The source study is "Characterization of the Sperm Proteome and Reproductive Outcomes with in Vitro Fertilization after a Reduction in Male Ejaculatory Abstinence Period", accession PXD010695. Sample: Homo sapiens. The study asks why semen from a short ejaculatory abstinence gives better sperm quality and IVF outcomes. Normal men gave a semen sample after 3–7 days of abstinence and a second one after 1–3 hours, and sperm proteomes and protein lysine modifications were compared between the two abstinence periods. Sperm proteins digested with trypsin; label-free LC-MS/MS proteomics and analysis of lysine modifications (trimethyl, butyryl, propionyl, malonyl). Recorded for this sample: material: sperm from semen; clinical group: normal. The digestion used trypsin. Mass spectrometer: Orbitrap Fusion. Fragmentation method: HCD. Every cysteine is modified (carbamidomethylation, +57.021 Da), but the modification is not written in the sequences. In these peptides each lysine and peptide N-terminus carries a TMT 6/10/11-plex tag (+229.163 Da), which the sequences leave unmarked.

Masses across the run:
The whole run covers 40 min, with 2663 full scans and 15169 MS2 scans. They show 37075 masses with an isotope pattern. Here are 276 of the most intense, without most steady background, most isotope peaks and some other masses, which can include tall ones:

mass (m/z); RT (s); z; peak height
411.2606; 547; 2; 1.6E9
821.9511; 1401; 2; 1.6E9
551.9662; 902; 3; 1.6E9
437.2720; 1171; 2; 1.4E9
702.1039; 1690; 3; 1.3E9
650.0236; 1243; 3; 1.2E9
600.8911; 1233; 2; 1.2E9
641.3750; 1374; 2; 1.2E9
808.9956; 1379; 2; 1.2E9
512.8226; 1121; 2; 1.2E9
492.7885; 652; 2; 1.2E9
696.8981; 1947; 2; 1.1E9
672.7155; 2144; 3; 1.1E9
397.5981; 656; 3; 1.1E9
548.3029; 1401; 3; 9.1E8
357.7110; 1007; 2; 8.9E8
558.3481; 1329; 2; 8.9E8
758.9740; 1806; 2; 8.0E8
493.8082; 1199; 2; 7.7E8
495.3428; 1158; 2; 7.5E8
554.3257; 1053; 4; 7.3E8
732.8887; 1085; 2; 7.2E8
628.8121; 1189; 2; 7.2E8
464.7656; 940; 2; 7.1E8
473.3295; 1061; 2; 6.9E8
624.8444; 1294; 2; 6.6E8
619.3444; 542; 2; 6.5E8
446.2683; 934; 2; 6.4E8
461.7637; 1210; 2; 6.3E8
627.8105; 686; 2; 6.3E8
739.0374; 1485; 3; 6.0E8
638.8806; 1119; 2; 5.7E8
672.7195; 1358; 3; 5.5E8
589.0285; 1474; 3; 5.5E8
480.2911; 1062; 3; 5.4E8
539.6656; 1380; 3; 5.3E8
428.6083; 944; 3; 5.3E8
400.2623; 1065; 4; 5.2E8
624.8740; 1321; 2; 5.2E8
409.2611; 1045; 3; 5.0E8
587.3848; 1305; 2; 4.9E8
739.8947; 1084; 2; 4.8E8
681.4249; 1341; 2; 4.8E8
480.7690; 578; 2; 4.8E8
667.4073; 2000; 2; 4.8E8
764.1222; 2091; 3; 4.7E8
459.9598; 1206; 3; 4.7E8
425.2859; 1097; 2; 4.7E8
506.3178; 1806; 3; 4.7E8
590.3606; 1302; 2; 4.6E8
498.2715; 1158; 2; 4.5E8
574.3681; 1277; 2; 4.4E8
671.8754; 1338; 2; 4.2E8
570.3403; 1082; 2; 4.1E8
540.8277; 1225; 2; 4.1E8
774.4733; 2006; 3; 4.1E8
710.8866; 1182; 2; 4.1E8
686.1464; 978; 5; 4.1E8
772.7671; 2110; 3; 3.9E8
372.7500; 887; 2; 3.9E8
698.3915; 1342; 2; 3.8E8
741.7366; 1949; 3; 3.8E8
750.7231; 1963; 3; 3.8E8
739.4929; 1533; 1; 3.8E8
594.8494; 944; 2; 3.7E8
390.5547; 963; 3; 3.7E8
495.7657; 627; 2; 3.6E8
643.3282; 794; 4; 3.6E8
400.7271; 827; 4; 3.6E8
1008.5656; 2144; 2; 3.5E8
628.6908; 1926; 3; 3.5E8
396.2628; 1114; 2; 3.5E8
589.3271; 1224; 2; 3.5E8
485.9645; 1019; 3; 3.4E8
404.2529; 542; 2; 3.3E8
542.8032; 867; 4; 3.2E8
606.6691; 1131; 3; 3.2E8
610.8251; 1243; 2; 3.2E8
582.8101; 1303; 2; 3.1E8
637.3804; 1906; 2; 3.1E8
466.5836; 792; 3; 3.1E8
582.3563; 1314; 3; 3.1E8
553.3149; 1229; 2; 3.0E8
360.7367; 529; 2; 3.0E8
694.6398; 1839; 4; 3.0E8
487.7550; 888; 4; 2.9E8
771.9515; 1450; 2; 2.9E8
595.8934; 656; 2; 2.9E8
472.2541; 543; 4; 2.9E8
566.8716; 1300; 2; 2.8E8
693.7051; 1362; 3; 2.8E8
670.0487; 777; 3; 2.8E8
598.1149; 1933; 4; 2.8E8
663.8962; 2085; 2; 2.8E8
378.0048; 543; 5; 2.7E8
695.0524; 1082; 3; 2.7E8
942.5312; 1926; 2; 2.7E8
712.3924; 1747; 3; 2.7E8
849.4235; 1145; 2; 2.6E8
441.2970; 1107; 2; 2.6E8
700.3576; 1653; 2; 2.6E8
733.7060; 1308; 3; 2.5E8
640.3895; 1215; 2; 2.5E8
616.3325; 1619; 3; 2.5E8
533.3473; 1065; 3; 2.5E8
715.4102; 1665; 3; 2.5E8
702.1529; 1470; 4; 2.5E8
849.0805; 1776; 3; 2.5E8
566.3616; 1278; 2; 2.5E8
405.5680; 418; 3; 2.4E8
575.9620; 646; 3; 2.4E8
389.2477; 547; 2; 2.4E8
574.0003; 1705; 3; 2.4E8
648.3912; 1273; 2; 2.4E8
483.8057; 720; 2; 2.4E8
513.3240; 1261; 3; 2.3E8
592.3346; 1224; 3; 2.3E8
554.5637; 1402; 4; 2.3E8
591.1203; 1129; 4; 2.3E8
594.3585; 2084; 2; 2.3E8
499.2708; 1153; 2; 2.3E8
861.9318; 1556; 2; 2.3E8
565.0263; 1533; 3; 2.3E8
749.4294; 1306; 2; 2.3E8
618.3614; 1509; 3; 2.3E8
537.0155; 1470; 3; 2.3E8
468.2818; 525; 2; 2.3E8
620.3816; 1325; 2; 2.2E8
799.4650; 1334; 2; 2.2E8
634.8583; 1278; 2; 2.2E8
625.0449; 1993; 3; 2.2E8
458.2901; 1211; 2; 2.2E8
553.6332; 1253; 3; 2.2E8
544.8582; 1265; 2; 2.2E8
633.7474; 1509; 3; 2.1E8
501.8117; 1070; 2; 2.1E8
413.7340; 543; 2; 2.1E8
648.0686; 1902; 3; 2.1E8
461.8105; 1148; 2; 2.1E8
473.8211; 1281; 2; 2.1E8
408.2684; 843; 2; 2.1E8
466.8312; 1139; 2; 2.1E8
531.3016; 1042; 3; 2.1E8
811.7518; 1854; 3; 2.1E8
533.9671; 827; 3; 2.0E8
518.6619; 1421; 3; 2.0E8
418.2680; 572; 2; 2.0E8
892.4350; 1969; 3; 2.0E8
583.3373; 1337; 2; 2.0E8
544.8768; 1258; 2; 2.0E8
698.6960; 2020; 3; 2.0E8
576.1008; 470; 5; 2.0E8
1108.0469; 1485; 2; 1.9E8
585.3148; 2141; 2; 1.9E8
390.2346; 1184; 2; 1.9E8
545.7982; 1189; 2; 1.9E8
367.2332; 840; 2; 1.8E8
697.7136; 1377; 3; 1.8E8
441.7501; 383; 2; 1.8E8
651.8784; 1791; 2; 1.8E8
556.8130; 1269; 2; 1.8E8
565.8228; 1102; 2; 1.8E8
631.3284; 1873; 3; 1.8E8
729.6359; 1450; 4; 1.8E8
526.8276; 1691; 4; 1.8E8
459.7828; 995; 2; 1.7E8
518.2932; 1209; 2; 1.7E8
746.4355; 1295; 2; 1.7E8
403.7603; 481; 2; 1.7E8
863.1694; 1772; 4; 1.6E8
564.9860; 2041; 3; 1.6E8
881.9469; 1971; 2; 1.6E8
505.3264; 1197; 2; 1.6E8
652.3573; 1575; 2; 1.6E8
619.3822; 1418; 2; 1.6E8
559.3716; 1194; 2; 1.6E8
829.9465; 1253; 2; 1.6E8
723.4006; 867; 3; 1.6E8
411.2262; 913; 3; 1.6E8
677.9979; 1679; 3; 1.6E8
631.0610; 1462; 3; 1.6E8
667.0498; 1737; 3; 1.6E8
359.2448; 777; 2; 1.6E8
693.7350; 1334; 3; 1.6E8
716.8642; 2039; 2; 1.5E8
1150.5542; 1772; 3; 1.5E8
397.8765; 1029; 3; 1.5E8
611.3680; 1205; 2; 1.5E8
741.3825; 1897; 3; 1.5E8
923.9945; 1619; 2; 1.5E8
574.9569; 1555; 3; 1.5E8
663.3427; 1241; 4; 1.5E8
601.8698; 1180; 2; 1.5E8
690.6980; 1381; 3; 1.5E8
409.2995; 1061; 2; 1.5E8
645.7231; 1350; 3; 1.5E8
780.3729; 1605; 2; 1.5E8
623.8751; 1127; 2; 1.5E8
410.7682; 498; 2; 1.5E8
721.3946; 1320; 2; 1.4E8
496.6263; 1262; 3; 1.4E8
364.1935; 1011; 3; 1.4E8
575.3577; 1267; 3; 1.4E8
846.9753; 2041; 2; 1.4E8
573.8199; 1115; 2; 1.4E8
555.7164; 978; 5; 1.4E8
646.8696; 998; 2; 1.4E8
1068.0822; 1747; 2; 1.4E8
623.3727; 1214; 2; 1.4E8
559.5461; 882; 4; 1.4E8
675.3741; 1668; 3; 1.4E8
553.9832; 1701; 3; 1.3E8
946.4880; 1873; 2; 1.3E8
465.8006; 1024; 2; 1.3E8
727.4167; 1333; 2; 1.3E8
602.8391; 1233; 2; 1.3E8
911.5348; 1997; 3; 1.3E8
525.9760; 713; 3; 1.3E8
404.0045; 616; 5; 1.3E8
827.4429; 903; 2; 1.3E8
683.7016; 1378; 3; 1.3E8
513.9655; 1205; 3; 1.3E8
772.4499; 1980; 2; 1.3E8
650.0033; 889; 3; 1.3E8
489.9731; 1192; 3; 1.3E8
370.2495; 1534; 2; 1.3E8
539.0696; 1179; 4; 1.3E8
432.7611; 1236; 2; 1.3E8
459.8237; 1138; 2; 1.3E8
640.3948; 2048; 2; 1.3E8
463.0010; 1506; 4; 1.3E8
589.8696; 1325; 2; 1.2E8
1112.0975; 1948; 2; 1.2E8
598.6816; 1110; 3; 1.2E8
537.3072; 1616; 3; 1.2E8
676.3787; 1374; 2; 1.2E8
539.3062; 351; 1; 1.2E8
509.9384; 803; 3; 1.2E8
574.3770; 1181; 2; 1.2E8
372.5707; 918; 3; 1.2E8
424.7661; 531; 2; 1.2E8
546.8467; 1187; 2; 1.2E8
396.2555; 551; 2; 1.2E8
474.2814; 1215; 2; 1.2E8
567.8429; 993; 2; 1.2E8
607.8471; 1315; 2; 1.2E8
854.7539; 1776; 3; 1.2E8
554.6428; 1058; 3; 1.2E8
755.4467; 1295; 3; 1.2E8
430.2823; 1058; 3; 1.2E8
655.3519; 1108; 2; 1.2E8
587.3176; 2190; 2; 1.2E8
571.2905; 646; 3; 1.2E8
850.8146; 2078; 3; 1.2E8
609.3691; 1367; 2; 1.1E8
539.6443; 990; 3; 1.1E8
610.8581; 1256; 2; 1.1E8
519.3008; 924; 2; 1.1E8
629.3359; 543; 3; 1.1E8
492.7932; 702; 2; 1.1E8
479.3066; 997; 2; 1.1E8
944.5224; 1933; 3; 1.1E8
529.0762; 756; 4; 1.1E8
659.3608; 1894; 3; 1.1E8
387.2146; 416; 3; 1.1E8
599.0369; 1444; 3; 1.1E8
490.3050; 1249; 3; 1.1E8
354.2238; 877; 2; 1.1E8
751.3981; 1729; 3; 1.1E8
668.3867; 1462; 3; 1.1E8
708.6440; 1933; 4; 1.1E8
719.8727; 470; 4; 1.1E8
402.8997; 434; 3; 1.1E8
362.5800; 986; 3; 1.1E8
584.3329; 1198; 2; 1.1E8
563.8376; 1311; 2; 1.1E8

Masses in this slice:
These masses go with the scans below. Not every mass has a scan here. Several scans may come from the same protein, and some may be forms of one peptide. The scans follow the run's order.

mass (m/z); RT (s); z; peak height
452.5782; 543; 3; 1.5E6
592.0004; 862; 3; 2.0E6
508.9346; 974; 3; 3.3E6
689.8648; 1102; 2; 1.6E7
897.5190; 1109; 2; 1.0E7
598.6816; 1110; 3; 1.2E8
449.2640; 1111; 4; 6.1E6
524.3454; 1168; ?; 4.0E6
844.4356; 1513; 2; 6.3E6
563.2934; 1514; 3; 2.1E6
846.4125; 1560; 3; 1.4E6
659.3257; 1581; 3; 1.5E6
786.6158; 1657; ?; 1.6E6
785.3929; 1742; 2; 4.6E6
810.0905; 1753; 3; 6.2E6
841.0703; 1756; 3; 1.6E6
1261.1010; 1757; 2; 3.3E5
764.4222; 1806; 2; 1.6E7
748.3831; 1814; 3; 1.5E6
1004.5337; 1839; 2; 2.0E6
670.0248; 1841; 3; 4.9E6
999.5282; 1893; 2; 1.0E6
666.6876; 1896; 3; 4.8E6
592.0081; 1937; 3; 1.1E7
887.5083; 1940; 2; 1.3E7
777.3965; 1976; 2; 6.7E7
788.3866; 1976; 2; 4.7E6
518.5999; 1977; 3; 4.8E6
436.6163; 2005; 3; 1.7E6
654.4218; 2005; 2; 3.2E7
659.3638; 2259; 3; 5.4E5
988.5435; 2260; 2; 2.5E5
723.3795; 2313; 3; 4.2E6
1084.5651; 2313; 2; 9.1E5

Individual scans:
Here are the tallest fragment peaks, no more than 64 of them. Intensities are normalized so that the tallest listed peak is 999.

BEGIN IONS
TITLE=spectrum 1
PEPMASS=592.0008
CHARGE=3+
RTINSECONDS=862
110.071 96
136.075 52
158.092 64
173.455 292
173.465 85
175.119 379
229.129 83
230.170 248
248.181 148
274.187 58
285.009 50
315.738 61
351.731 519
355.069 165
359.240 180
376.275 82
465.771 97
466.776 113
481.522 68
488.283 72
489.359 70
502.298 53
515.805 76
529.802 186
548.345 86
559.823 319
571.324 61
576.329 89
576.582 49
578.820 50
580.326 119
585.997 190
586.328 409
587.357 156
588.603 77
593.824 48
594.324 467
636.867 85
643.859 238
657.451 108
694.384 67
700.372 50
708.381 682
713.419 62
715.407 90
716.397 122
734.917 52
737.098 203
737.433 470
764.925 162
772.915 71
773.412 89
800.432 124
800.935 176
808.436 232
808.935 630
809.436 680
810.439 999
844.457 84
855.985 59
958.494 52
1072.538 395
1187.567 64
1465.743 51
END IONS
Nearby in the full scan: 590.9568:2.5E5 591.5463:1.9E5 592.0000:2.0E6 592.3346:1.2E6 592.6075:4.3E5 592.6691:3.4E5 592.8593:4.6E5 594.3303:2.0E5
Top hit: KDGGNQEVEIAR
Estimated probability: 99%
Fragment assignments:
- 708.38: b9++
- 351.73: b2++
- 594.32: b7++
- 586.33: prec-NH3+++
- 1072.54: y10
- 175.12: y1
- 230.17: tag ion
- 643.86: b8++
- 586.00: prec-H2O+++
- 529.80: b6++
- 359.24: y3
- 800.94: b11++ isotope
- 764.93: b10++
- 587.36: y5
- 800.43: b11++
- 716.40: y6
- 465.77: b5++
- 844.46: y7
- 229.13: y2-NH3
- 488.28: y4
- 158.09: y1-NH3
- 1187.57: y11
- 958.49: y8

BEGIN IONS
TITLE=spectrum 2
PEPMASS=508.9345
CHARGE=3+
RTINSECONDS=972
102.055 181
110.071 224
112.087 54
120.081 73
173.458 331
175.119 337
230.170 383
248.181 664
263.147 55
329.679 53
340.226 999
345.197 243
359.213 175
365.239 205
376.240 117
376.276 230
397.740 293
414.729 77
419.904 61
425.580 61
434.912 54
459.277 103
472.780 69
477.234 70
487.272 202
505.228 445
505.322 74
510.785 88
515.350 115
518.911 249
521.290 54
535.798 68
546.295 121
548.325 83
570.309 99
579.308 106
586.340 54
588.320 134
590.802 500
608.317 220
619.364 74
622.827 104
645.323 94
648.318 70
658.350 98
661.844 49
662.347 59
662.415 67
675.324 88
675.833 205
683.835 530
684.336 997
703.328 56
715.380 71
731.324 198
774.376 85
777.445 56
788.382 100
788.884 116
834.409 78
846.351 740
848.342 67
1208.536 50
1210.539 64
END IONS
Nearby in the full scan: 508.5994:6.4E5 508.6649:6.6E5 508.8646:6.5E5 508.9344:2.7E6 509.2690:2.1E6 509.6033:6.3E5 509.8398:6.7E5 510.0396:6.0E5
Top hit: DCPEDFKR
Estimated probability: 99%
Fragment assignments:
- 340.23: y3++
- 846.35: b5
- 590.80: y7++
- 505.23: b2
- 230.17: tag ion
- 175.12: y1
- 397.74: y4++
- 345.20: b1
- 731.32: b4
- 102.06: immonium E
- 515.35: y2-NH3
- 510.79: y6++
- 120.08: immonium F
- 477.23: a2
- 662.42: y3-NH3
- 703.33: a4
- 777.45: y4-NH3
- 112.09: immonium R-NH3

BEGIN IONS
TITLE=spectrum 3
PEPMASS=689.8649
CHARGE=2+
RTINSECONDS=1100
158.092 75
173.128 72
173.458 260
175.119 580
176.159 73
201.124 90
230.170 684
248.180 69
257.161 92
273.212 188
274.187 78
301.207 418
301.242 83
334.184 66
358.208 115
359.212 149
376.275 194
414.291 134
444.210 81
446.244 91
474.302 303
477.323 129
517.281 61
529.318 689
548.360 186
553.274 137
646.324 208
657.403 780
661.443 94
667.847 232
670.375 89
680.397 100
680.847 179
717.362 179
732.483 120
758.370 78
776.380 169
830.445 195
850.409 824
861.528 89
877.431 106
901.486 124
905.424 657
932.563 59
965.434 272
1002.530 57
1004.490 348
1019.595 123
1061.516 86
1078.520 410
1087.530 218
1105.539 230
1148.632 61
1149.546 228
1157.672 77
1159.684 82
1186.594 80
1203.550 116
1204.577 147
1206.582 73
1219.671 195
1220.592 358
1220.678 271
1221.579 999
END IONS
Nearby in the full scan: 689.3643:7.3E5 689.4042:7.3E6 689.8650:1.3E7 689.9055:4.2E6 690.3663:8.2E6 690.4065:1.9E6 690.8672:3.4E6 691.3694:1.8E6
Top hit: ALDCSEVTVR
Estimated probability: 99%
Fragment assignments:
- 850.41: y7
- 529.32: b3
- 230.17: tag ion
- 905.42: b6
- 175.12: y1
- 301.21: b1
- 1078.52: y9
- 1004.49: b7
- 474.30: y4
- 965.43: y8
- 1105.54: b8
- 1087.53: b8-H2O
- 273.21: a1
- 776.38: b5
- 414.29: b2
- 358.21: y3-NH3
- 877.43: a6
- 257.16: y2-NH3
- 201.12: int. VT
- 1186.59: b9-H2O
- 758.37: b5-H2O
- 274.19: y2
- 158.09: y1-NH3
- 173.13: int. VT-CO
Looks chimeric with: ESAEALATK (2+), giving y1 376.28, b2 446.24, y2 477.32, b3 517.28, y3 548.36, b4 646.32, y4 661.44, b5 717.36, y5 732.48, b6 830.45, y6 861.53, b7 901.49, y7 932.56, b8 1002.53, y8 1019.60

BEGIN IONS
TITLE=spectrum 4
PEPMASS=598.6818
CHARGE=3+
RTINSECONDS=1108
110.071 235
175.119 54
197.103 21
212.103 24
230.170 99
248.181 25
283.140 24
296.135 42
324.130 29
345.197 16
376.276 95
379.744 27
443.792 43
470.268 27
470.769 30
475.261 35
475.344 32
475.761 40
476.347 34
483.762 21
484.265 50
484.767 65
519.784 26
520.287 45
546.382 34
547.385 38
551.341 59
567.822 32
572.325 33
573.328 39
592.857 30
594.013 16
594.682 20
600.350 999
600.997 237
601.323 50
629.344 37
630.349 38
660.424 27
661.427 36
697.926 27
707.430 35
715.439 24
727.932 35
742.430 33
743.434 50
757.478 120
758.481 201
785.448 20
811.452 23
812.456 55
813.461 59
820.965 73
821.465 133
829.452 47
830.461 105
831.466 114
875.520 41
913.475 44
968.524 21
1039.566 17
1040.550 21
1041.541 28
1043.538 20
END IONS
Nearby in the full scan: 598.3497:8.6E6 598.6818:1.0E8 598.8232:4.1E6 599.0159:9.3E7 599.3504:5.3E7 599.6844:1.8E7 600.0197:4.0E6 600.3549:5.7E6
Top hit: NLDGISHAPNAVK
Estimated probability: 99%
Fragment assignments:
- 110.07: immonium H
- 757.48: y5
- 230.17: tag ion
- 376.28: y1
- 629.34: b4
- 546.38: y3
- 742.43: b5
- 572.33: b3
- 475.34: y2
- 660.42: y4
- 811.45: b6-H2O
- 483.76: b7++

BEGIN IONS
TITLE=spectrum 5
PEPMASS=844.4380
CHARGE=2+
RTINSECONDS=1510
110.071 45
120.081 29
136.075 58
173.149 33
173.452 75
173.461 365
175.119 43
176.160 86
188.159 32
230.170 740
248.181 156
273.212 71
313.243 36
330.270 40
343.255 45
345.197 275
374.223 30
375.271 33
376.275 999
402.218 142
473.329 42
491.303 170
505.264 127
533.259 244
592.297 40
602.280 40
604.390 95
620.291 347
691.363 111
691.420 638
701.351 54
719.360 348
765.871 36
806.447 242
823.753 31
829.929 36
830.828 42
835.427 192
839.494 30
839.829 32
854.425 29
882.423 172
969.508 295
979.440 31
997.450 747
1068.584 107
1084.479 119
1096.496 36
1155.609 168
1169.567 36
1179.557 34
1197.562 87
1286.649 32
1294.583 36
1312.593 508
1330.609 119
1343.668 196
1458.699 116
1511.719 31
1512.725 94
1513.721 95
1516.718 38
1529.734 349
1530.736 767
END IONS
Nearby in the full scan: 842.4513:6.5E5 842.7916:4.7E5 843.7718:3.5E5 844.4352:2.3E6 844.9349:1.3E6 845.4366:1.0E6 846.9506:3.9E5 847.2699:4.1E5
Top hit: DGMSVYDSLDK
Estimated probability: 99%
Fragment assignments:
- 376.28: y1
- 997.45: b7
- 230.17: tag ion
- 691.42: y4
- 1312.59: b10
- 719.36: b5
- 620.29: b4
- 969.51: y6
- 345.20: b1
- 533.26: b3
- 806.45: y5
- 1343.67: y10
- 835.43: prec-H2O++
- 882.42: b6
- 491.30: y2
- 1155.61: y8
- 402.22: b2
- 505.26: a3
- 1084.48: b8
- 691.36: a5
- 1068.58: y7
- 604.39: y3
- 1197.56: b9
- 136.08: immonium Y
- 701.35: b5-H2O
- 592.30: a4
- 602.28: b4-H2O
- 1294.58: b10-H2O
- 1169.57: a9
- 1179.56: b9-H2O
- 1286.65: y9
- 979.44: b7-H2O
- 374.22: a2
- 854.43: a6

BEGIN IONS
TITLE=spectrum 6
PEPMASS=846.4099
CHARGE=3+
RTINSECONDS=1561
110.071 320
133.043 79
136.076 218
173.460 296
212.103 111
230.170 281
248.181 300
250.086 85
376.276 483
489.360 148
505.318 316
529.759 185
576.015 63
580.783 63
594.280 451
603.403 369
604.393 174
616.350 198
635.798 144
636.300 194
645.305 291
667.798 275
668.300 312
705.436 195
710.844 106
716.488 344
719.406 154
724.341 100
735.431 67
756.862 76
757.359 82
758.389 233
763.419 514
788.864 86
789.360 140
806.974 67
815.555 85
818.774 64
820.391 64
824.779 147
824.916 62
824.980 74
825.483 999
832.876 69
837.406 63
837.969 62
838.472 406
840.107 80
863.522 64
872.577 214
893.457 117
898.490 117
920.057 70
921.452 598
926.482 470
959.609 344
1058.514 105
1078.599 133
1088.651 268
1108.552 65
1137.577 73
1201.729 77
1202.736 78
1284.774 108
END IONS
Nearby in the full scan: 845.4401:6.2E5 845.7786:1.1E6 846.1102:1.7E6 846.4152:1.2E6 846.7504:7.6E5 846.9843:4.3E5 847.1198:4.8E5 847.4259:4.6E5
Top hit: TDVAFYPNYEDCQTVEK
Estimated probability: 90%
Fragment assignments:
- 763.42: b5
- 376.28: y1
- 926.48: b6
- 505.32: y2
- 230.17: tag ion
- 136.08: immonium Y
- 616.35: b4
- 705.44: y4
- 604.39: y3
- 898.49: a6
- 133.04: immonium C(cam)
- 1137.58: b8
- 1108.55: y7

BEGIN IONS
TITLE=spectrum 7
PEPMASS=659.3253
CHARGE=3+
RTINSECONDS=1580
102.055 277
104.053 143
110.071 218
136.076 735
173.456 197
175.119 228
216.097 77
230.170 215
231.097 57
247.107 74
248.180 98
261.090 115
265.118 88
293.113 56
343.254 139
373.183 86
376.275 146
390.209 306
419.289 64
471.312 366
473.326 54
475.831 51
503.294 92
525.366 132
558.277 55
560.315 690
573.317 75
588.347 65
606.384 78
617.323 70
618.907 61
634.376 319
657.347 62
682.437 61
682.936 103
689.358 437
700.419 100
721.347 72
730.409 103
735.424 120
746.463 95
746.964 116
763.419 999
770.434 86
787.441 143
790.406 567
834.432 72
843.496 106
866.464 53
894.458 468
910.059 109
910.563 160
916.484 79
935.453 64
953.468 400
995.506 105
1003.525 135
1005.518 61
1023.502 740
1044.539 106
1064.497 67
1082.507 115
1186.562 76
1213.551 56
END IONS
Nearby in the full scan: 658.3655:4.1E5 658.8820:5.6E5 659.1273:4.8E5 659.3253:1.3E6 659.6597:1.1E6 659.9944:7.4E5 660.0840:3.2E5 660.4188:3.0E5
Top hit: IQYEMEYTEGISQR
Estimated probability: 99%
Fragment assignments:
- 763.42: b4
- 1023.50: b6
- 136.08: immonium Y
- 560.32: y5
- 790.41: y7
- 894.46: b5
- 689.36: y6
- 953.47: y8
- 471.31: b2
- 634.38: b3
- 390.21: y3
- 102.06: immonium E
- 175.12: y1
- 230.17: tag ion
- 104.05: immonium M
- 343.25: b1
- 735.42: a4
- 1082.51: y9
- 261.09: int. EM
- 995.51: a6
- 503.29: y4
- 265.12: int. YT
- 373.18: y3-NH3
- 606.38: a3
- 216.10: int. SQ
- 1186.56: b7
- 247.11: int. YT-H2O
- 1064.50: y9-H2O
- 935.45: y8-H2O
- 231.10: int. TE
- 1213.55: y10
- 293.11: int. YE
- 866.46: a5

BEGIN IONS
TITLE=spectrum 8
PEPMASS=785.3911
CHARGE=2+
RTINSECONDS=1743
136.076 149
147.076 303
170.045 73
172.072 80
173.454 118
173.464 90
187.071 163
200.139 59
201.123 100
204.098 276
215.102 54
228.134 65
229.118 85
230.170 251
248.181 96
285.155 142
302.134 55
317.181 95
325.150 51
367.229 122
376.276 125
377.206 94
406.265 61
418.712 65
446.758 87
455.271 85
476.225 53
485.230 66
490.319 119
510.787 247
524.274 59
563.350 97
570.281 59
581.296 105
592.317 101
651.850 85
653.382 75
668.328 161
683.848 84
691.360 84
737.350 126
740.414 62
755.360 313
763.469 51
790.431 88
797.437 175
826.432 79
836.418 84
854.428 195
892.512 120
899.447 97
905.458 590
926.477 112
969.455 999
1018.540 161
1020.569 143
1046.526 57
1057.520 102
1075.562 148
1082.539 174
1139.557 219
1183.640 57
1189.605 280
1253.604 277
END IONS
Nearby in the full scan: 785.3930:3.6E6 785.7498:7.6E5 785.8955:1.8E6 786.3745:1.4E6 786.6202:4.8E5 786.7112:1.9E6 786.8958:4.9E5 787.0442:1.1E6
Top hit: M(ox)FGSSVDLGNLGQ
Estimated probability: 99%
Fragment assignments:
- 969.46: b7
- 905.46: b7-CH4SO
- 755.36: b5
- 147.08: y1
- 1189.61: b10-CH4SO
- 1253.60: b10
- 204.10: y2
- 230.17: tag ion
- 1139.56: b9
- 854.43: b6
- 1082.54: b8
- 187.07: y2-NH3
- 1018.54: b8-CH4SO
- 668.33: b4
- 1075.56: b9-CH4SO
- 285.16: int. LGN
- 737.35: b5-H2O
- 581.30: b3
- 201.12: int. DL-CO
- 317.18: y3
- 377.21: b1
- 790.43: b6-CH4SO
- 229.12: int. DL
- 691.36: b5-CH4SO
- 836.42: b6-H2O
- 172.07: int. GN
- 826.43: a6
- 228.13: int. NL
- 200.14: int. NL-CO
- 524.27: b2
- 302.13: int. SVD
- 215.10: int. VD
Looks chimeric with: HPVSLEQYLMEGSYNK (3+), giving y1 376.28, y2 490.32, b3 563.35, y3 653.38, y4 740.41, b5 763.47, y5 797.44, b6 892.51, y6 926.48, b7 1020.57, y7 1057.52

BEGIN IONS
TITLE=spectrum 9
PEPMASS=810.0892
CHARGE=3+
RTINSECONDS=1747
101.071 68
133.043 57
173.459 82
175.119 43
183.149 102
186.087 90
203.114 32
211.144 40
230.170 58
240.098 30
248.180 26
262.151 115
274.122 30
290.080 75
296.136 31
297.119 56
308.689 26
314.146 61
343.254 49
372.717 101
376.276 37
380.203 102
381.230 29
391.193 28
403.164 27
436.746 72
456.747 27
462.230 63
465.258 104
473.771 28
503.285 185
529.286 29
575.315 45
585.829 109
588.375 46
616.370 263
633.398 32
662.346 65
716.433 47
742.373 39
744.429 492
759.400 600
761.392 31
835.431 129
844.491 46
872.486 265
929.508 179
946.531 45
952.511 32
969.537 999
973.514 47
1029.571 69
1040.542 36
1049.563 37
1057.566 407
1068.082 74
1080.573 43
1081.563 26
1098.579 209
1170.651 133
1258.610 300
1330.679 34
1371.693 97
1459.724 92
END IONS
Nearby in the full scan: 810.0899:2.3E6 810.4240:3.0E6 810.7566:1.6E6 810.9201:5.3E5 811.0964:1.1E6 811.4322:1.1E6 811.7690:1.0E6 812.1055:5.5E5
Top hit: LCLQQGQLCEPLPSLAESR
Estimated probability: 99%
Fragment assignments:
- 969.54: y9
- 759.40: y7
- 744.43: b4
- 1057.57: b7
- 1258.61: y11
- 872.49: b5
- 616.37: b3
- 1098.58: y10
- 503.29: b2
- 929.51: b6
- 1170.65: b8
- 262.15: y2
- 183.15: int. PL-CO
- 380.20: y7++
- 1371.69: y12
- 1459.72: b10
- 186.09: int. QG
- 290.08: int. CE
- 436.75: y8++
- 1029.57: a7
- 101.07: immonium Q
- 662.35: y6
- 462.23: y4
- 314.15: int. QQG
- 230.17: tag ion
- 133.04: immonium C(cam)
- 343.25: b1
- 716.43: a4
- 588.38: a3
- 844.49: a5
- 575.32: y5
- 1080.57: y10-H2O
- 175.12: y1
- 211.14: int. PL
- 742.37: y7-NH3
- 1040.54: b7-NH3
- 1330.68: b9
- 952.51: y9-NH3
- 274.12: int. CL
- 391.19: y3
- 403.16: int. LCE
- 1081.56: y10-NH3

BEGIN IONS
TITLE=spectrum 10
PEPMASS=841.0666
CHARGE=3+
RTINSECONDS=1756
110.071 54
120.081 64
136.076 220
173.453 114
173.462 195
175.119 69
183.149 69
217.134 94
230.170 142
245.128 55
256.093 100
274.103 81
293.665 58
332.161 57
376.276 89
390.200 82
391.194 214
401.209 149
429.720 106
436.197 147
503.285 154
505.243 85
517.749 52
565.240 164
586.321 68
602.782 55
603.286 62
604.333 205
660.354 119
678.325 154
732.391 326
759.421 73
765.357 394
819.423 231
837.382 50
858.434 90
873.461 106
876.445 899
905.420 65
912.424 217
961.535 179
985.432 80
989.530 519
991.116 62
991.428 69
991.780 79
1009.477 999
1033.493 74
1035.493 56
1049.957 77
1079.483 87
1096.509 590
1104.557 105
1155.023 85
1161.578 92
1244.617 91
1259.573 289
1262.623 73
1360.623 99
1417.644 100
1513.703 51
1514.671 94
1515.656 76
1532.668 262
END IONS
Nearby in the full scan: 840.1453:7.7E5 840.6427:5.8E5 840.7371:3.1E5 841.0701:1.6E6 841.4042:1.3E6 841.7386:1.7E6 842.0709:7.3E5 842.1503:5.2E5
Top hit: CLTQSGIN(deam)GTYSPFSLETCR
Estimated probability: 99%
Fragment assignments:
- 1009.48: y8
- 876.45: b6
- 1096.51: y9
- 989.53: b7
- 765.36: y6
- 732.39: b4
- 1259.57: y10
- 1532.67: y13
- 819.42: b5
- 136.08: immonium Y
- 912.42: y7
- 604.33: b3
- 961.54: a7
- 565.24: y4
- 503.29: b2
- 678.33: y5
- 436.20: y3
- 230.17: tag ion
- 1104.56: b8
- 1417.64: y12
- 256.09: int. N(deam)GT-H2O
- 1360.62: y11
- 1514.67: y13-H2O
- 217.13: int. PF-CO
- 1161.58: b9
- 1244.62: b10-H2O
- 858.43: b6-H2O
- 1079.48: y9-NH3
- 505.24: y8++
- 390.20: b1
- 274.10: int. N(deam)GT
- 1515.66: y13-NH3
- 1262.62: b10
- 175.12: y1
- 586.32: b3-H2O
- 120.08: immonium F
- 332.16: int. SPF
- 245.13: int. PF

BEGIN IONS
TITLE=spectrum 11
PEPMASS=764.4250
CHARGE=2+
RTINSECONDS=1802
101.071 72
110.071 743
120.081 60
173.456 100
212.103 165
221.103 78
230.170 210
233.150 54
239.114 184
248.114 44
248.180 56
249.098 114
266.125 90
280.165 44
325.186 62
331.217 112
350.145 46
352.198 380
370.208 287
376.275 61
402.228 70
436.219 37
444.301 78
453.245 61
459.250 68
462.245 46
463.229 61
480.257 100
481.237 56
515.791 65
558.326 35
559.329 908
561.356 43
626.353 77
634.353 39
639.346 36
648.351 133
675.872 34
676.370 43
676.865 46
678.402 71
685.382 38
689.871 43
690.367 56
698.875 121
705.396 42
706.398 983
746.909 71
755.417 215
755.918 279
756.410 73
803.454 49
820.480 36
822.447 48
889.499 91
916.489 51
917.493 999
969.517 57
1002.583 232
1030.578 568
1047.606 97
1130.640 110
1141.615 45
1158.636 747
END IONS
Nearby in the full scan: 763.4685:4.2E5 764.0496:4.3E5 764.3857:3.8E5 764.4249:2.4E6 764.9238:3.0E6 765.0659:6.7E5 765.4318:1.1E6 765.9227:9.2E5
Top hit: TLDFPNIQHTL
Estimated probability: 99%
Fragment assignments:
- 917.49: b6
- 706.40: b4
- 559.33: b3
- 1158.64: b8
- 110.07: immonium H
- 1030.58: b7
- 352.20: y3-H2O
- 370.21: y3
- 755.92: prec-H2O++ isotope
- 1002.58: a7
- 755.42: prec-H2O++
- 230.17: tag ion
- 239.11: int. HT
- 212.10: int. PN
- 648.35: b9++
- 698.88: b10++
- 331.22: b1
- 1130.64: a8
- 480.26: y4-H2O
- 889.50: a6
- 266.13: int. QH
- 221.10: int. HT-H2O
- 444.30: b2
- 101.07: immonium Q
- 678.40: a4
- 325.19: int. PNI
- 453.25: int. PNIQ
- 120.08: immonium F
- 969.52: y8
- 481.24: y4-NH3
- 690.37: b10-NH3++
- 233.15: y2
- 803.45: b5
- 822.45: y7
- 1141.62: b8-NH3
- 689.87: b10-H2O++
- 639.35: b9-H2O++

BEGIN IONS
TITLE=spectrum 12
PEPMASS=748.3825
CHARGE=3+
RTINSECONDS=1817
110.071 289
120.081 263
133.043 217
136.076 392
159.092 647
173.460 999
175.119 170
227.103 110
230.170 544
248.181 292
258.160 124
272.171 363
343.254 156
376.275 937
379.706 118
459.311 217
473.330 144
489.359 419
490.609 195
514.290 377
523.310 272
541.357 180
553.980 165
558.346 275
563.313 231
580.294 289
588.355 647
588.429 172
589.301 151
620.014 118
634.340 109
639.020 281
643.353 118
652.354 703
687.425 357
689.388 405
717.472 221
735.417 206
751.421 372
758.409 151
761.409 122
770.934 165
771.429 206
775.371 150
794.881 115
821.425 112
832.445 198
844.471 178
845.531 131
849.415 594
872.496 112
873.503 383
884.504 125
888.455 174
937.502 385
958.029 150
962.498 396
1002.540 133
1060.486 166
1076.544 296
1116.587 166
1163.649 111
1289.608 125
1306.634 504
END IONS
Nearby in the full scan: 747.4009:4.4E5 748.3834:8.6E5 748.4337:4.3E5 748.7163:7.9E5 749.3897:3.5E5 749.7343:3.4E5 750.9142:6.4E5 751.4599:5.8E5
Top hit: LSQMCLNTEWVEM(ox)K
Estimated probability: 99%
Fragment assignments:
- 376.28: y1
- 652.35: y3
- 159.09: immonium W
- 588.36: y3-CH4SO
- 849.42: b5
- 230.17: tag ion
- 1306.63: b9
- 689.39: b4
- 962.50: b6
- 937.50: y5
- 873.50: y5-CH4SO
- 751.42: y4
- 687.43: y4-CH4SO
- 1076.54: b7
- 558.35: b3
- 523.31: y2
- 459.31: y2-CH4SO
- 133.04: immonium C(cam)
- 343.25: b1
- 1002.54: y6-CH4SO
- 1289.61: b9-NH3
- 821.43: a5
- 634.34: y3-H2O

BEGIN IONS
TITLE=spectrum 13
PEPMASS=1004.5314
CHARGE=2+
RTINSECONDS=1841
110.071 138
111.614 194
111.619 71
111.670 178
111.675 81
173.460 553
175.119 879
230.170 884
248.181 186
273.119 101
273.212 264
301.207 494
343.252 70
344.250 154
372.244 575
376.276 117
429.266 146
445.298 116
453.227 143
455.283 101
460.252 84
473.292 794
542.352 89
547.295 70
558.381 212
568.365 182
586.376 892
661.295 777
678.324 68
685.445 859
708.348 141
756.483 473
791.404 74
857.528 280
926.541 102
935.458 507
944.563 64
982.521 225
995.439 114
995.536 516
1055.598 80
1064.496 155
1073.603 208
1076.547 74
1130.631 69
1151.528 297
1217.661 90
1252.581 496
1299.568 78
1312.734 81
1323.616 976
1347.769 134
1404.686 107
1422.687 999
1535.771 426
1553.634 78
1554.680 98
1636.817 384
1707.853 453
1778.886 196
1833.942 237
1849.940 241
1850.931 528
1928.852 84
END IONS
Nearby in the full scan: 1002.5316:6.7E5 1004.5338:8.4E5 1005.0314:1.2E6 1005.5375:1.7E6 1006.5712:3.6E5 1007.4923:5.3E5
Top hit: AATIVATSEGSLW(diox)GLDR
Estimated probability: 90%
Fragment assignments:
- 1422.69: y13
- 1323.62: y12
- 586.38: b4
- 230.17: tag ion
- 175.12: y1
- 685.45: b5
- 473.29: b3
- 661.30: y5-NH3
- 372.24: b2
- 935.46: y8
- 1252.58: y11
- 301.21: b1
- 756.48: b6
- 1707.85: y16
- 1535.77: y14
- 1636.82: y15
- 1151.53: y10
- 857.53: b7
- 273.21: a1
- 1833.94: b16
- 558.38: a4
- 1073.60: b9
- 568.37: b4-H2O
- 1064.50: y9
- 344.25: a2
- 445.30: a3
- 1404.69: y13-H2O
- 455.28: b3-H2O
- 273.12: y2-NH3
- 1217.66: b11
- 460.25: y4
- 1312.73: b12-H2O
- 1055.60: b9-H2O
- 791.40: y6
- 1130.63: b10
- 678.32: y5
- 944.56: b8

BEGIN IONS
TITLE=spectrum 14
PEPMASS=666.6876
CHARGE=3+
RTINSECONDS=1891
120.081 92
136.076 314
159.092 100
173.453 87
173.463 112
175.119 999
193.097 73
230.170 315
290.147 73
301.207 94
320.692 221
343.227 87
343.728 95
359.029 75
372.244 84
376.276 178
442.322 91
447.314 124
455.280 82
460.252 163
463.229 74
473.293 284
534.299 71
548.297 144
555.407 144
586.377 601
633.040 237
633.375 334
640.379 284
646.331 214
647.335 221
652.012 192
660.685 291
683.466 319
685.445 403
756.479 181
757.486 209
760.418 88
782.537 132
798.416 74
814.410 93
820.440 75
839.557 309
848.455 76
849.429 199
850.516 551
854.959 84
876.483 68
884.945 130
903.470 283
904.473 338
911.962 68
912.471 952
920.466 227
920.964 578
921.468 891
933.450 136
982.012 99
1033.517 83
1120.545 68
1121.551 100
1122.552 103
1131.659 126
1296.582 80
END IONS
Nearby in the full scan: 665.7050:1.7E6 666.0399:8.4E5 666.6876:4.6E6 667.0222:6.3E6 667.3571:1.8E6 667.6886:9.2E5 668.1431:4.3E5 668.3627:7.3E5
Against scan 13, the neutral mass is about 10.01 Da lighter. The peaks in common include scan 13's b1, b2, b3, b4, b5, b6, y1 and y4.
Top hit: AATIVATSEGSLWGLDR + a sodium ion in place of a proton (+21.982 Da) (site open)
Estimated probability: 90%
Fragment assignments:
- 175.12: y1
- 586.38: b4
- 685.45: b5
- 230.17: tag ion
- 660.69: prec-H2O+++
- 473.29: b3
- 903.47: y8
- 646.33: y5
- 849.43: y16++
- 756.48: b6
- 460.25: y4
- 159.09: immonium W
- 301.21: b1
- 372.24: b2
- 455.28: b3-H2O
- 1296.58: y12-NH3
- 290.15: y2

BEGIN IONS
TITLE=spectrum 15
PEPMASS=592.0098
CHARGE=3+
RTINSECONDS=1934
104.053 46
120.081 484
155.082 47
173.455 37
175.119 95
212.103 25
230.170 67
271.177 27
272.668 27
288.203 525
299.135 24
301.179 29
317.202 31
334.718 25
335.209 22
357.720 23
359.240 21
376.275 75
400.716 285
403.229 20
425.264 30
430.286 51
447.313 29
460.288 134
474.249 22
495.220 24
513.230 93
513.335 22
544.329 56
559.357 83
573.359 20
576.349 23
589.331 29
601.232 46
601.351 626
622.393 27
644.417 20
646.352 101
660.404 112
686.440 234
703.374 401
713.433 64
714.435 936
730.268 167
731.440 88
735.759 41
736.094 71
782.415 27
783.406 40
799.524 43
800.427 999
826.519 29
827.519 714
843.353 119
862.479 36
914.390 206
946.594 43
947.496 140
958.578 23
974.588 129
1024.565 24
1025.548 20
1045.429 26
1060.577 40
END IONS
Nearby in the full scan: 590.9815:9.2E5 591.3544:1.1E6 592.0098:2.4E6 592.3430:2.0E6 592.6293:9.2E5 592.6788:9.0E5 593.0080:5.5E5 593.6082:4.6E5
Top hit: SINGILFPGGSVDLR
Estimated probability: 99%
Fragment assignments:
- 800.43: y8
- 714.44: b5
- 827.52: b6
- 601.35: b4
- 288.20: y2
- 120.08: immonium F
- 703.37: y7
- 400.72: y8++
- 686.44: a5
- 947.50: y9
- 974.59: b7
- 646.35: y6
- 175.12: y1
- 513.23: int. PGGSVD
- 230.17: tag ion
- 544.33: b3
- 430.29: b2
- 155.08: int. PG
- 799.52: a6
- 946.59: a7
- 1060.58: y10
- 783.41: y8-NH3
- 317.20: b1
- 589.33: y5
- 782.42: y8-H2O
- 271.18: y2-NH3
- 212.10: int. PGG
- 299.14: int. PGGS
- 474.25: y9++
- 573.36: a4
- 403.23: y3

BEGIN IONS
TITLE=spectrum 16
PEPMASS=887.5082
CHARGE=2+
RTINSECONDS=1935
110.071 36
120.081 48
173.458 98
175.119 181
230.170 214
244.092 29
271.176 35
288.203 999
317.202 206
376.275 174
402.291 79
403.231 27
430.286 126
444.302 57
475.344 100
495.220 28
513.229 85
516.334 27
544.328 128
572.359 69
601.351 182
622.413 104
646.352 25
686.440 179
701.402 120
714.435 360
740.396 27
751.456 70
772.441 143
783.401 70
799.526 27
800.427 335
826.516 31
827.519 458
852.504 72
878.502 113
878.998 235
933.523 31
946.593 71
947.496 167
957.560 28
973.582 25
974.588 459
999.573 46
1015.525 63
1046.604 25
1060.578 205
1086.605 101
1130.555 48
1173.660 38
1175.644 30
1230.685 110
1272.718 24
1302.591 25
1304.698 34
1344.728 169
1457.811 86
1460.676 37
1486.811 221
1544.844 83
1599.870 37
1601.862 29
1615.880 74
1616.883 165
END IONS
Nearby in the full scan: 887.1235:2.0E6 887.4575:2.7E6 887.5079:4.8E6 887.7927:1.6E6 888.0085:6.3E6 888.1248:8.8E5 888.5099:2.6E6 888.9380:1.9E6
Same neutral mass as scan 15, at another charge and at about the same time. Recurring here: that scan's b7, y1, y2, y3, y6, y8, y9 and y10.
Top hit: SINGILFPGGSVDLR
Estimated probability: 99%
Fragment assignments:
- 288.20: y2
- 974.59: b7
- 827.52: b6
- 714.44: b5
- 800.43: y8
- 879.00: prec-NH3++
- 1486.81: b13
- 230.17: tag ion
- 317.20: b1
- 1060.58: y10
- 601.35: b4
- 175.12: y1
- 686.44: a5
- 1344.73: y13
- 947.50: y9
- 544.33: b3
- 430.29: b2
- 878.50: prec-H2O++
- 1230.69: y12
- 1457.81: y14
- 513.23: int. PGGSVD
- 402.29: a2
- 946.59: a7
- 783.40: y8-NH3
- 120.08: immonium F
- 1173.66: y11
- 271.18: y2-NH3
- 957.56: b7-NH3
- 403.23: y3
- 799.53: a6
- 516.33: a3
- 646.35: y6
- 1272.72: b11
Looks chimeric with: TIQEADQDGDSAISFTEFVK (3+), giving y1 376.28, b2 444.30, y2 475.34, b3 572.36, y3 622.41, b4 701.40, y4 751.46, b5 772.44, y5 852.50, y6 999.57, b7 1015.53, y7 1086.61, b8 1130.56, b12 1460.68

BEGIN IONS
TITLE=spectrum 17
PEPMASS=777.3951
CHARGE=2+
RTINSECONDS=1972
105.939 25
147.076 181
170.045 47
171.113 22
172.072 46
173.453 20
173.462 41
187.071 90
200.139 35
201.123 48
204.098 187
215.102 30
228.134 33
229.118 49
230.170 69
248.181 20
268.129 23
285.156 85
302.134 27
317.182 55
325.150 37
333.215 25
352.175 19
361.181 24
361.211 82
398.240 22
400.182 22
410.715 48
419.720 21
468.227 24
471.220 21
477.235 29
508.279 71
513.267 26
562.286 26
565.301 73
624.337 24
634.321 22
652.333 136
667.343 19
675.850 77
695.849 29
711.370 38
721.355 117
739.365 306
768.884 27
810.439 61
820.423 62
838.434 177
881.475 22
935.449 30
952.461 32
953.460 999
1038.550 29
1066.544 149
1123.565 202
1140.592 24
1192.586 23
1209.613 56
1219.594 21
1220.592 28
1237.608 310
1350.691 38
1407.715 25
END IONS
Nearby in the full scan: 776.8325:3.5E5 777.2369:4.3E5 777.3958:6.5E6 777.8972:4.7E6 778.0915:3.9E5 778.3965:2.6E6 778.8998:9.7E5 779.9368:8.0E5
Compared with scan 8, the neutral mass is about 15.99 Da lighter. Shared peaks include scan 8's y1, y2 and y3. Shifted by that mass: that scan's b1 to 361.21, b2 to 508.28, b3 to 565.30, b4 to 652.33, b5 to 739.37.
Top hit: MFGSSVDLGNLGQ
Estimated probability: 99%
Fragment assignments:
- 953.46: b7
- 1237.61: b10
- 739.37: b5
- 1123.57: b9
- 204.10: y2
- 147.08: y1
- 838.43: b6
- 1066.54: b8
- 652.33: b4
- 721.36: b5-H2O
- 187.07: y2-NH3
- 285.16: int. LGN
- 361.21: b1
- 565.30: b3
- 508.28: b2
- 230.17: tag ion
- 820.42: b6-H2O
- 810.44: a6
- 1209.61: a10
- 317.18: y3
- 229.12: int. DL
- 201.12: int. DL-CO
- 172.07: int. GN
- 1350.69: b11
- 711.37: a5
- 200.14: int. NL-CO
- 228.13: int. NL
- 935.45: b7-H2O
- 215.10: int. VD
- 1038.55: a8
- 1220.59: b10-NH3
- 768.88: prec-NH3++
- 302.13: int. SVD
- 1407.72: b12
- 333.22: a1
- 624.34: a4
- 398.24: int. LGNL
- 400.18: int. DLGN
- 171.11: int. LG
- 634.32: b4-H2O
- 1219.59: b10-H2O
- 471.22: y5-NH3

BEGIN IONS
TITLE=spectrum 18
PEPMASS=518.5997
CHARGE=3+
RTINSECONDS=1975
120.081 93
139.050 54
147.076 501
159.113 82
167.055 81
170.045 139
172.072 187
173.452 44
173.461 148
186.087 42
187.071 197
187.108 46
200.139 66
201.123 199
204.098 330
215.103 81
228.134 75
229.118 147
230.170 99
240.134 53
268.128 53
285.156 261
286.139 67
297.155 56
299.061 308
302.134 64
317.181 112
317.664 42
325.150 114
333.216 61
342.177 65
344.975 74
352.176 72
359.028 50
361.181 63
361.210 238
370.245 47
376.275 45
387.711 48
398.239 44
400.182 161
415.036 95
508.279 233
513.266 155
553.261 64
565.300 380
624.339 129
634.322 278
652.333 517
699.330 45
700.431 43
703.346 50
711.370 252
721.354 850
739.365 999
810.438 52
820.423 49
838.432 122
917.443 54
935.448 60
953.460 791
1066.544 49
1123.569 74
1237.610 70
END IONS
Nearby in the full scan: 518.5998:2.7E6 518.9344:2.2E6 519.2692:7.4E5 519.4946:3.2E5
The same neutral mass as scan 17, in a different charge state and at about the same time. Shared peaks include scan 17's b6, b7, b8, b9, b10, y1, y2 and y3.
Top hit: MFGSSVDLGNLGQ
Estimated probability: 99%
Fragment assignments:
- 739.37: b5
- 721.35: b5-H2O
- 953.46: b7
- 652.33: b4
- 147.08: y1
- 565.30: b3
- 204.10: y2
- 634.32: b4-H2O
- 285.16: int. LGN
- 711.37: a5
- 361.21: b1
- 508.28: b2
- 201.12: int. DL-CO
- 187.07: y2-NH3
- 172.07: int. GN
- 400.18: int. DLGN
- 229.12: int. DL
- 624.34: a4
- 838.43: b6
- 317.18: y3
- 230.17: tag ion
- 120.08: immonium F
- 159.11: int. SV-CO
- 215.10: int. VD
- 228.13: int. NL
- 1123.57: b9
- 1237.61: b10
- 286.14: int. DLG
- 200.14: int. NL-CO
- 342.18: int. GNLG
- 302.13: int. SVD
- 333.22: a1
- 935.45: b7-H2O
- 810.44: a6
- 820.42: b6-H2O
- 1066.54: b8
- 187.11: int. SV
- 699.33: y7-NH3
- 398.24: int. LGNL
- 186.09: y2-H2O

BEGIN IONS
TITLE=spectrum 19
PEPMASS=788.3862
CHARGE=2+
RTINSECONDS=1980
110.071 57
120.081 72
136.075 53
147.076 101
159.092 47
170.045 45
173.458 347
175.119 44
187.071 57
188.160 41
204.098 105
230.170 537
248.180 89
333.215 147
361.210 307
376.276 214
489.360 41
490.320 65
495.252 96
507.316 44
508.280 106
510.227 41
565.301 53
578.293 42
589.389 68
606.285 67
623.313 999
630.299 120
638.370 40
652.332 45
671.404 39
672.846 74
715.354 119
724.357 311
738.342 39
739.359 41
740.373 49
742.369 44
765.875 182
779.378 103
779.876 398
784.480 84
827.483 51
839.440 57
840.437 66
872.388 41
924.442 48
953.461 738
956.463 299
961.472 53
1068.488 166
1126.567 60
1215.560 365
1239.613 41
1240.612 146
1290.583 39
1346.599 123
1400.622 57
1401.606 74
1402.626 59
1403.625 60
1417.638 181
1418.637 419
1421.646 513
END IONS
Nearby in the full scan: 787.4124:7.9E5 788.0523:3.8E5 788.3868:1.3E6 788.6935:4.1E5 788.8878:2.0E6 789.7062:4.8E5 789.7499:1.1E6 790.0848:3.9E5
Top hit: unassigned

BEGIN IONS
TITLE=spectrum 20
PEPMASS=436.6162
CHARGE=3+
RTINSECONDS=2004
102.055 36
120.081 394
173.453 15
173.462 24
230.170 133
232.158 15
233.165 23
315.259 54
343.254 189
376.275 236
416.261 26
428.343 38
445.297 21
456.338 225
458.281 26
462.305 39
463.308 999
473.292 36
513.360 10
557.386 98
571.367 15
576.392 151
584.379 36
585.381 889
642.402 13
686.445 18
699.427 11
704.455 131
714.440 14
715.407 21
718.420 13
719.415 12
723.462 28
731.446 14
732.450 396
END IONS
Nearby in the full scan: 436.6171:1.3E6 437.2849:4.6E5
Top hit: LIEFLSK
Estimated probability: 99%
Fragment assignments:
- 463.31: y2
- 585.38: b3
- 732.45: b4
- 120.08: immonium F
- 376.28: y1
- 456.34: b2
- 343.25: b1
- 576.39: y3
- 230.17: tag ion
- 704.46: a4
- 557.39: a3
- 315.26: a1
- 428.34: a2
- 102.06: immonium E
- 723.46: y4
- 445.30: y2-H2O
- 232.16: y2++
- 714.44: b4-H2O

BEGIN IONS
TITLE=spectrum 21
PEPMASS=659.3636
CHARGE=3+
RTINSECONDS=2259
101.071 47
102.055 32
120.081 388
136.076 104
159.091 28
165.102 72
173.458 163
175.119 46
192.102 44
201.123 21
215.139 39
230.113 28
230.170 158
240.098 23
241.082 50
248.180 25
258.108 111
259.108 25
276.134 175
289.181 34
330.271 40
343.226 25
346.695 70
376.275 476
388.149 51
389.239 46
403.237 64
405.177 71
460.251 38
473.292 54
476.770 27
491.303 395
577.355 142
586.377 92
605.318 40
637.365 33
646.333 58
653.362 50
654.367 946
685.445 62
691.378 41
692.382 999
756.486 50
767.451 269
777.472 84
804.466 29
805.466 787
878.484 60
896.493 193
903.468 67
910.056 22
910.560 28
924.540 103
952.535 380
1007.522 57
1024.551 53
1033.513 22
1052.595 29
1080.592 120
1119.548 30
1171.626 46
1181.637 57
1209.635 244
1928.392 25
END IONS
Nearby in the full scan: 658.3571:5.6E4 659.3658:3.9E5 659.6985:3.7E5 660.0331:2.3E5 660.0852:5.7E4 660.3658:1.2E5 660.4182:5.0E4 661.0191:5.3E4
Relative to scan 14, the neutral mass is about 21.97 Da lighter. Shared peaks include scan 14's b3, b4, b5, b6, y1, y4, y5 and y8.
Top hit: AATIVATSEGSLWGLDR
Estimated probability: 90%
Fragment assignments:
- 230.17: tag ion
- 586.38: b4
- 903.47: y8
- 685.45: b5
- 646.33: y5
- 473.29: b3
- 653.36: prec-H2O+++
- 756.49: b6
- 175.12: y1
- 460.25: y4
- 102.06: immonium E
- 1119.55: y10
- 159.09: immonium W

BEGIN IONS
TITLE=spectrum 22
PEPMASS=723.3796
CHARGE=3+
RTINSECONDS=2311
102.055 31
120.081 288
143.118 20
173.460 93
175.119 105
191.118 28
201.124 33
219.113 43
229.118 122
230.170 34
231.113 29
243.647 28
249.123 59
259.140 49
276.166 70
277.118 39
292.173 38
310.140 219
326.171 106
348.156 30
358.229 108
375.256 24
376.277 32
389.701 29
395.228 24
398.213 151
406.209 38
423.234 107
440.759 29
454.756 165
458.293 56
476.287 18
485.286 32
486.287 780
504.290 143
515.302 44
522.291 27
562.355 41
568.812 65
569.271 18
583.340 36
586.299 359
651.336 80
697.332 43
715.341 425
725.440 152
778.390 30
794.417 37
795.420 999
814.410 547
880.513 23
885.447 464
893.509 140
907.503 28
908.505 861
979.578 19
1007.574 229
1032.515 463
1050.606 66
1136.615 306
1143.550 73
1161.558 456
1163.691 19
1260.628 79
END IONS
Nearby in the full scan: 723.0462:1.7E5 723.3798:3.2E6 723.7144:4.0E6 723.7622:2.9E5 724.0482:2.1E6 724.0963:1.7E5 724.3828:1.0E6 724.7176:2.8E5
Top hit: QQPPDLVEFAVEYFTR
Estimated probability: 99%
Fragment assignments:
- 795.42: b5
- 908.51: b6
- 486.29: b2
- 814.41: y6
- 885.45: y7
- 1032.52: y8
- 1161.56: y9
- 715.34: y5
- 586.30: y4
- 1136.62: b8
- 120.08: immonium F
- 1007.57: b7
- 310.14: int. PPD
- 229.12: int. DL
- 358.23: b1
- 423.23: y3
- 326.17: int. PDL
- 175.12: y1
- 651.34: int. PPDLVE
- 1260.63: y10
- 1143.55: y9-H2O
- 276.17: y2
- 249.12: int. FT
- 458.29: a2
- 259.14: y2-NH3
- 697.33: y5-H2O
- 219.11: int. FA
- 277.12: int. EF
- 406.21: y3-NH3
- 583.34: b3
- 230.17: tag ion
- 201.12: int. DL-CO
- 102.06: immonium E
- 348.16: int. EFA
- 778.39: b5-NH3
- 231.11: int. FT-H2O
- 191.12: int. FA-CO
- 522.29: int. PPDLV
- 880.51: a6
- 979.58: a7
- 569.27: y4-NH3

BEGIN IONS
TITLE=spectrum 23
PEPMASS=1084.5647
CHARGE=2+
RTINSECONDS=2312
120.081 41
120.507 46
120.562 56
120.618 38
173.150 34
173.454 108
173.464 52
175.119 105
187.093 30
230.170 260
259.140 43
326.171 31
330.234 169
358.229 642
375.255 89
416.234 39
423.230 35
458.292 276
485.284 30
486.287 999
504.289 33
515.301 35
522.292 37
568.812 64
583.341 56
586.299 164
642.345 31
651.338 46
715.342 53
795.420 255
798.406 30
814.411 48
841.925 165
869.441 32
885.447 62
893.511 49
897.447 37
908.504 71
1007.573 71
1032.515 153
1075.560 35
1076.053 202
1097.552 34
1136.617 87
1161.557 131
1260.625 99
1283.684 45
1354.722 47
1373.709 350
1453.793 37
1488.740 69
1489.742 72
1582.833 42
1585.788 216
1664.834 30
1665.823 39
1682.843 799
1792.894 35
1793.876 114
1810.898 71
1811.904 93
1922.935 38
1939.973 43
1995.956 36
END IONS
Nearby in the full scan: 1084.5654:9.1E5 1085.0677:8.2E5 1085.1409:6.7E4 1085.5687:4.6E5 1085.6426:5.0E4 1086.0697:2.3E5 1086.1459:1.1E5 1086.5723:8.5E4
Same neutral mass as scan 22, in a different charge state and at about the same time. Recurring here: scan 22's y1, y4, y5, y6, y7, y8, y9 and y10.
Top hit: QQPPDLVEFAVEYFTR
Estimated probability: 99%
Fragment assignments:
- 486.29: b2
- 1682.84: y14
- 358.23: b1
- 1373.71: y11
- 458.29: a2
- 230.17: tag ion
- 795.42: b5
- 1585.79: y13
- 1076.05: prec-NH3++
- 330.23: a1
- 841.93: y14++
- 586.30: y4
- 1032.52: y8
- 1161.56: y9
- 1793.88: y15-NH3
- 175.12: y1
- 1260.63: y10
- 1811.90: y15 isotope
- 1136.62: b8
- 1489.74: y12 isotope
- 1007.57: b7
- 908.50: b6
- 1810.90: y15
- 1488.74: y12
- 885.45: y7
- 583.34: b3
- 715.34: y5
- 814.41: y6
- 1354.72: b10
- 651.34: int. PPDLVE
- 1283.68: b9
- 259.14: y2-NH3
- 1582.83: b12
- 120.08: immonium F
- 1665.82: y14-NH3
- 1453.79: b11
- 897.45: y15-NH3++
- 522.29: int. PPDLV
- 1075.56: prec-H2O++
- 1792.89: y15-H2O
- 326.17: int. PDL
- 1664.83: y14-H2O

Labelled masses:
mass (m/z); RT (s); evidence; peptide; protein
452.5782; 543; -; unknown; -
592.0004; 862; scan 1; KDGGNQEVEIAR; PRKAR2A
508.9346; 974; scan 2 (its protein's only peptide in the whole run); DCPEDFKR; TUT7 (rests on one peptide)
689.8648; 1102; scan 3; ALDCSEVTVR; NAPRT
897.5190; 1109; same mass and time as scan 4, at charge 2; NLDGISHAPNAVK; GGH
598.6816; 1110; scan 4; NLDGISHAPNAVK; GGH
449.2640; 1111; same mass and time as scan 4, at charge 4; NLDGISHAPNAVK; GGH
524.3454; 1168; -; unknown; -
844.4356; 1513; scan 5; DGMSVYDSLDK; ARAF
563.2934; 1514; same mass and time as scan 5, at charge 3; DGMSVYDSLDK; ARAF
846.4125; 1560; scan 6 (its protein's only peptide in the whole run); TDVAFYPNYEDCQTVEK; TRAPPC9 (rests on one peptide)
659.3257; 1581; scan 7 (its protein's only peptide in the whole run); IQYEMEYTEGISQR; MFF (rests on one peptide)
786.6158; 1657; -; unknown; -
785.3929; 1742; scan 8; M(ox)FGSSVDLGNLGQ; PRKAR2A
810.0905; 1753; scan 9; LCLQQGQLCEPLPSLAESR; NAPRT
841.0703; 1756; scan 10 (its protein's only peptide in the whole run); CLTQSGIN(deam)GTYSPFSLETCR; GCA (rests on one peptide)
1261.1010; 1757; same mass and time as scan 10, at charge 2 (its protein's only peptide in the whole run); CLTQSGIN(deam)GTYSPFSLETCR; GCA (rests on one peptide)
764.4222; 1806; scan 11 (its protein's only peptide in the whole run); TLDFPNIQHTL; PIERCE2 (rests on one peptide)
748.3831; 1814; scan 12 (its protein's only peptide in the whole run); LSQMCLNTEWVEM(ox)K; CFAP95 (rests on one peptide)
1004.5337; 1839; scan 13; AATIVATSEGSLW(diox)GLDR; PRKAR2A
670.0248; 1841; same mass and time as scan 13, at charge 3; AATIVATSEGSLW(diox)GLDR; PRKAR2A
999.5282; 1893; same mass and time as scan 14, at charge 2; AATIVATSEGSLWGLDR + a sodium ion in place of a proton (+21.982 Da) (site open); PRKAR2A
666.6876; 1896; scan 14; AATIVATSEGSLWGLDR, carrying a sodium ion in place of a proton (+21.982 Da) at an undetermined site; PRKAR2A
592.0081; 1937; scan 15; SINGILFPGGSVDLR; GGH
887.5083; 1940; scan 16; SINGILFPGGSVDLR; GGH
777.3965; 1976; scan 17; MFGSSVDLGNLGQ; PRKAR2A
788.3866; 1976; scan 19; unknown; -
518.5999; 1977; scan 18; MFGSSVDLGNLGQ; PRKAR2A
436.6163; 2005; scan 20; LIEFLSK; CAB39
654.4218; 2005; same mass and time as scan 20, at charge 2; LIEFLSK; CAB39
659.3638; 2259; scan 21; AATIVATSEGSLWGLDR; PRKAR2A
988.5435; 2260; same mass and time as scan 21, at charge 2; AATIVATSEGSLWGLDR; PRKAR2A
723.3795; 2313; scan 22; QQPPDLVEFAVEYFTR; PRKAR2A
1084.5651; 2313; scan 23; QQPPDLVEFAVEYFTR; PRKAR2A

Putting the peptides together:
- Scans 1, 8, 13, 14, 17, 18, 21, 22 and 23: 4 peptides of cAMP-dependent protein kinase type II-alpha regulatory subunit (PRKAR2A, P13861). These scans cover residues 24-39, 218-234, 318-329 and 392-404 of its 404 residues.
- Scans 3 and 9: 2 peptides of Nicotinate phosphoribosyltransferase (NAPRT, Q6XQN6). These scans cover residues 98-107 and 476-494 of its 538 residues.
- Scans 4, 15 and 16: 2 peptides of Gamma-glutamyl hydrolase (GGH, Q92820). These scans cover residues 89-103 and 254-266 of its 318 residues.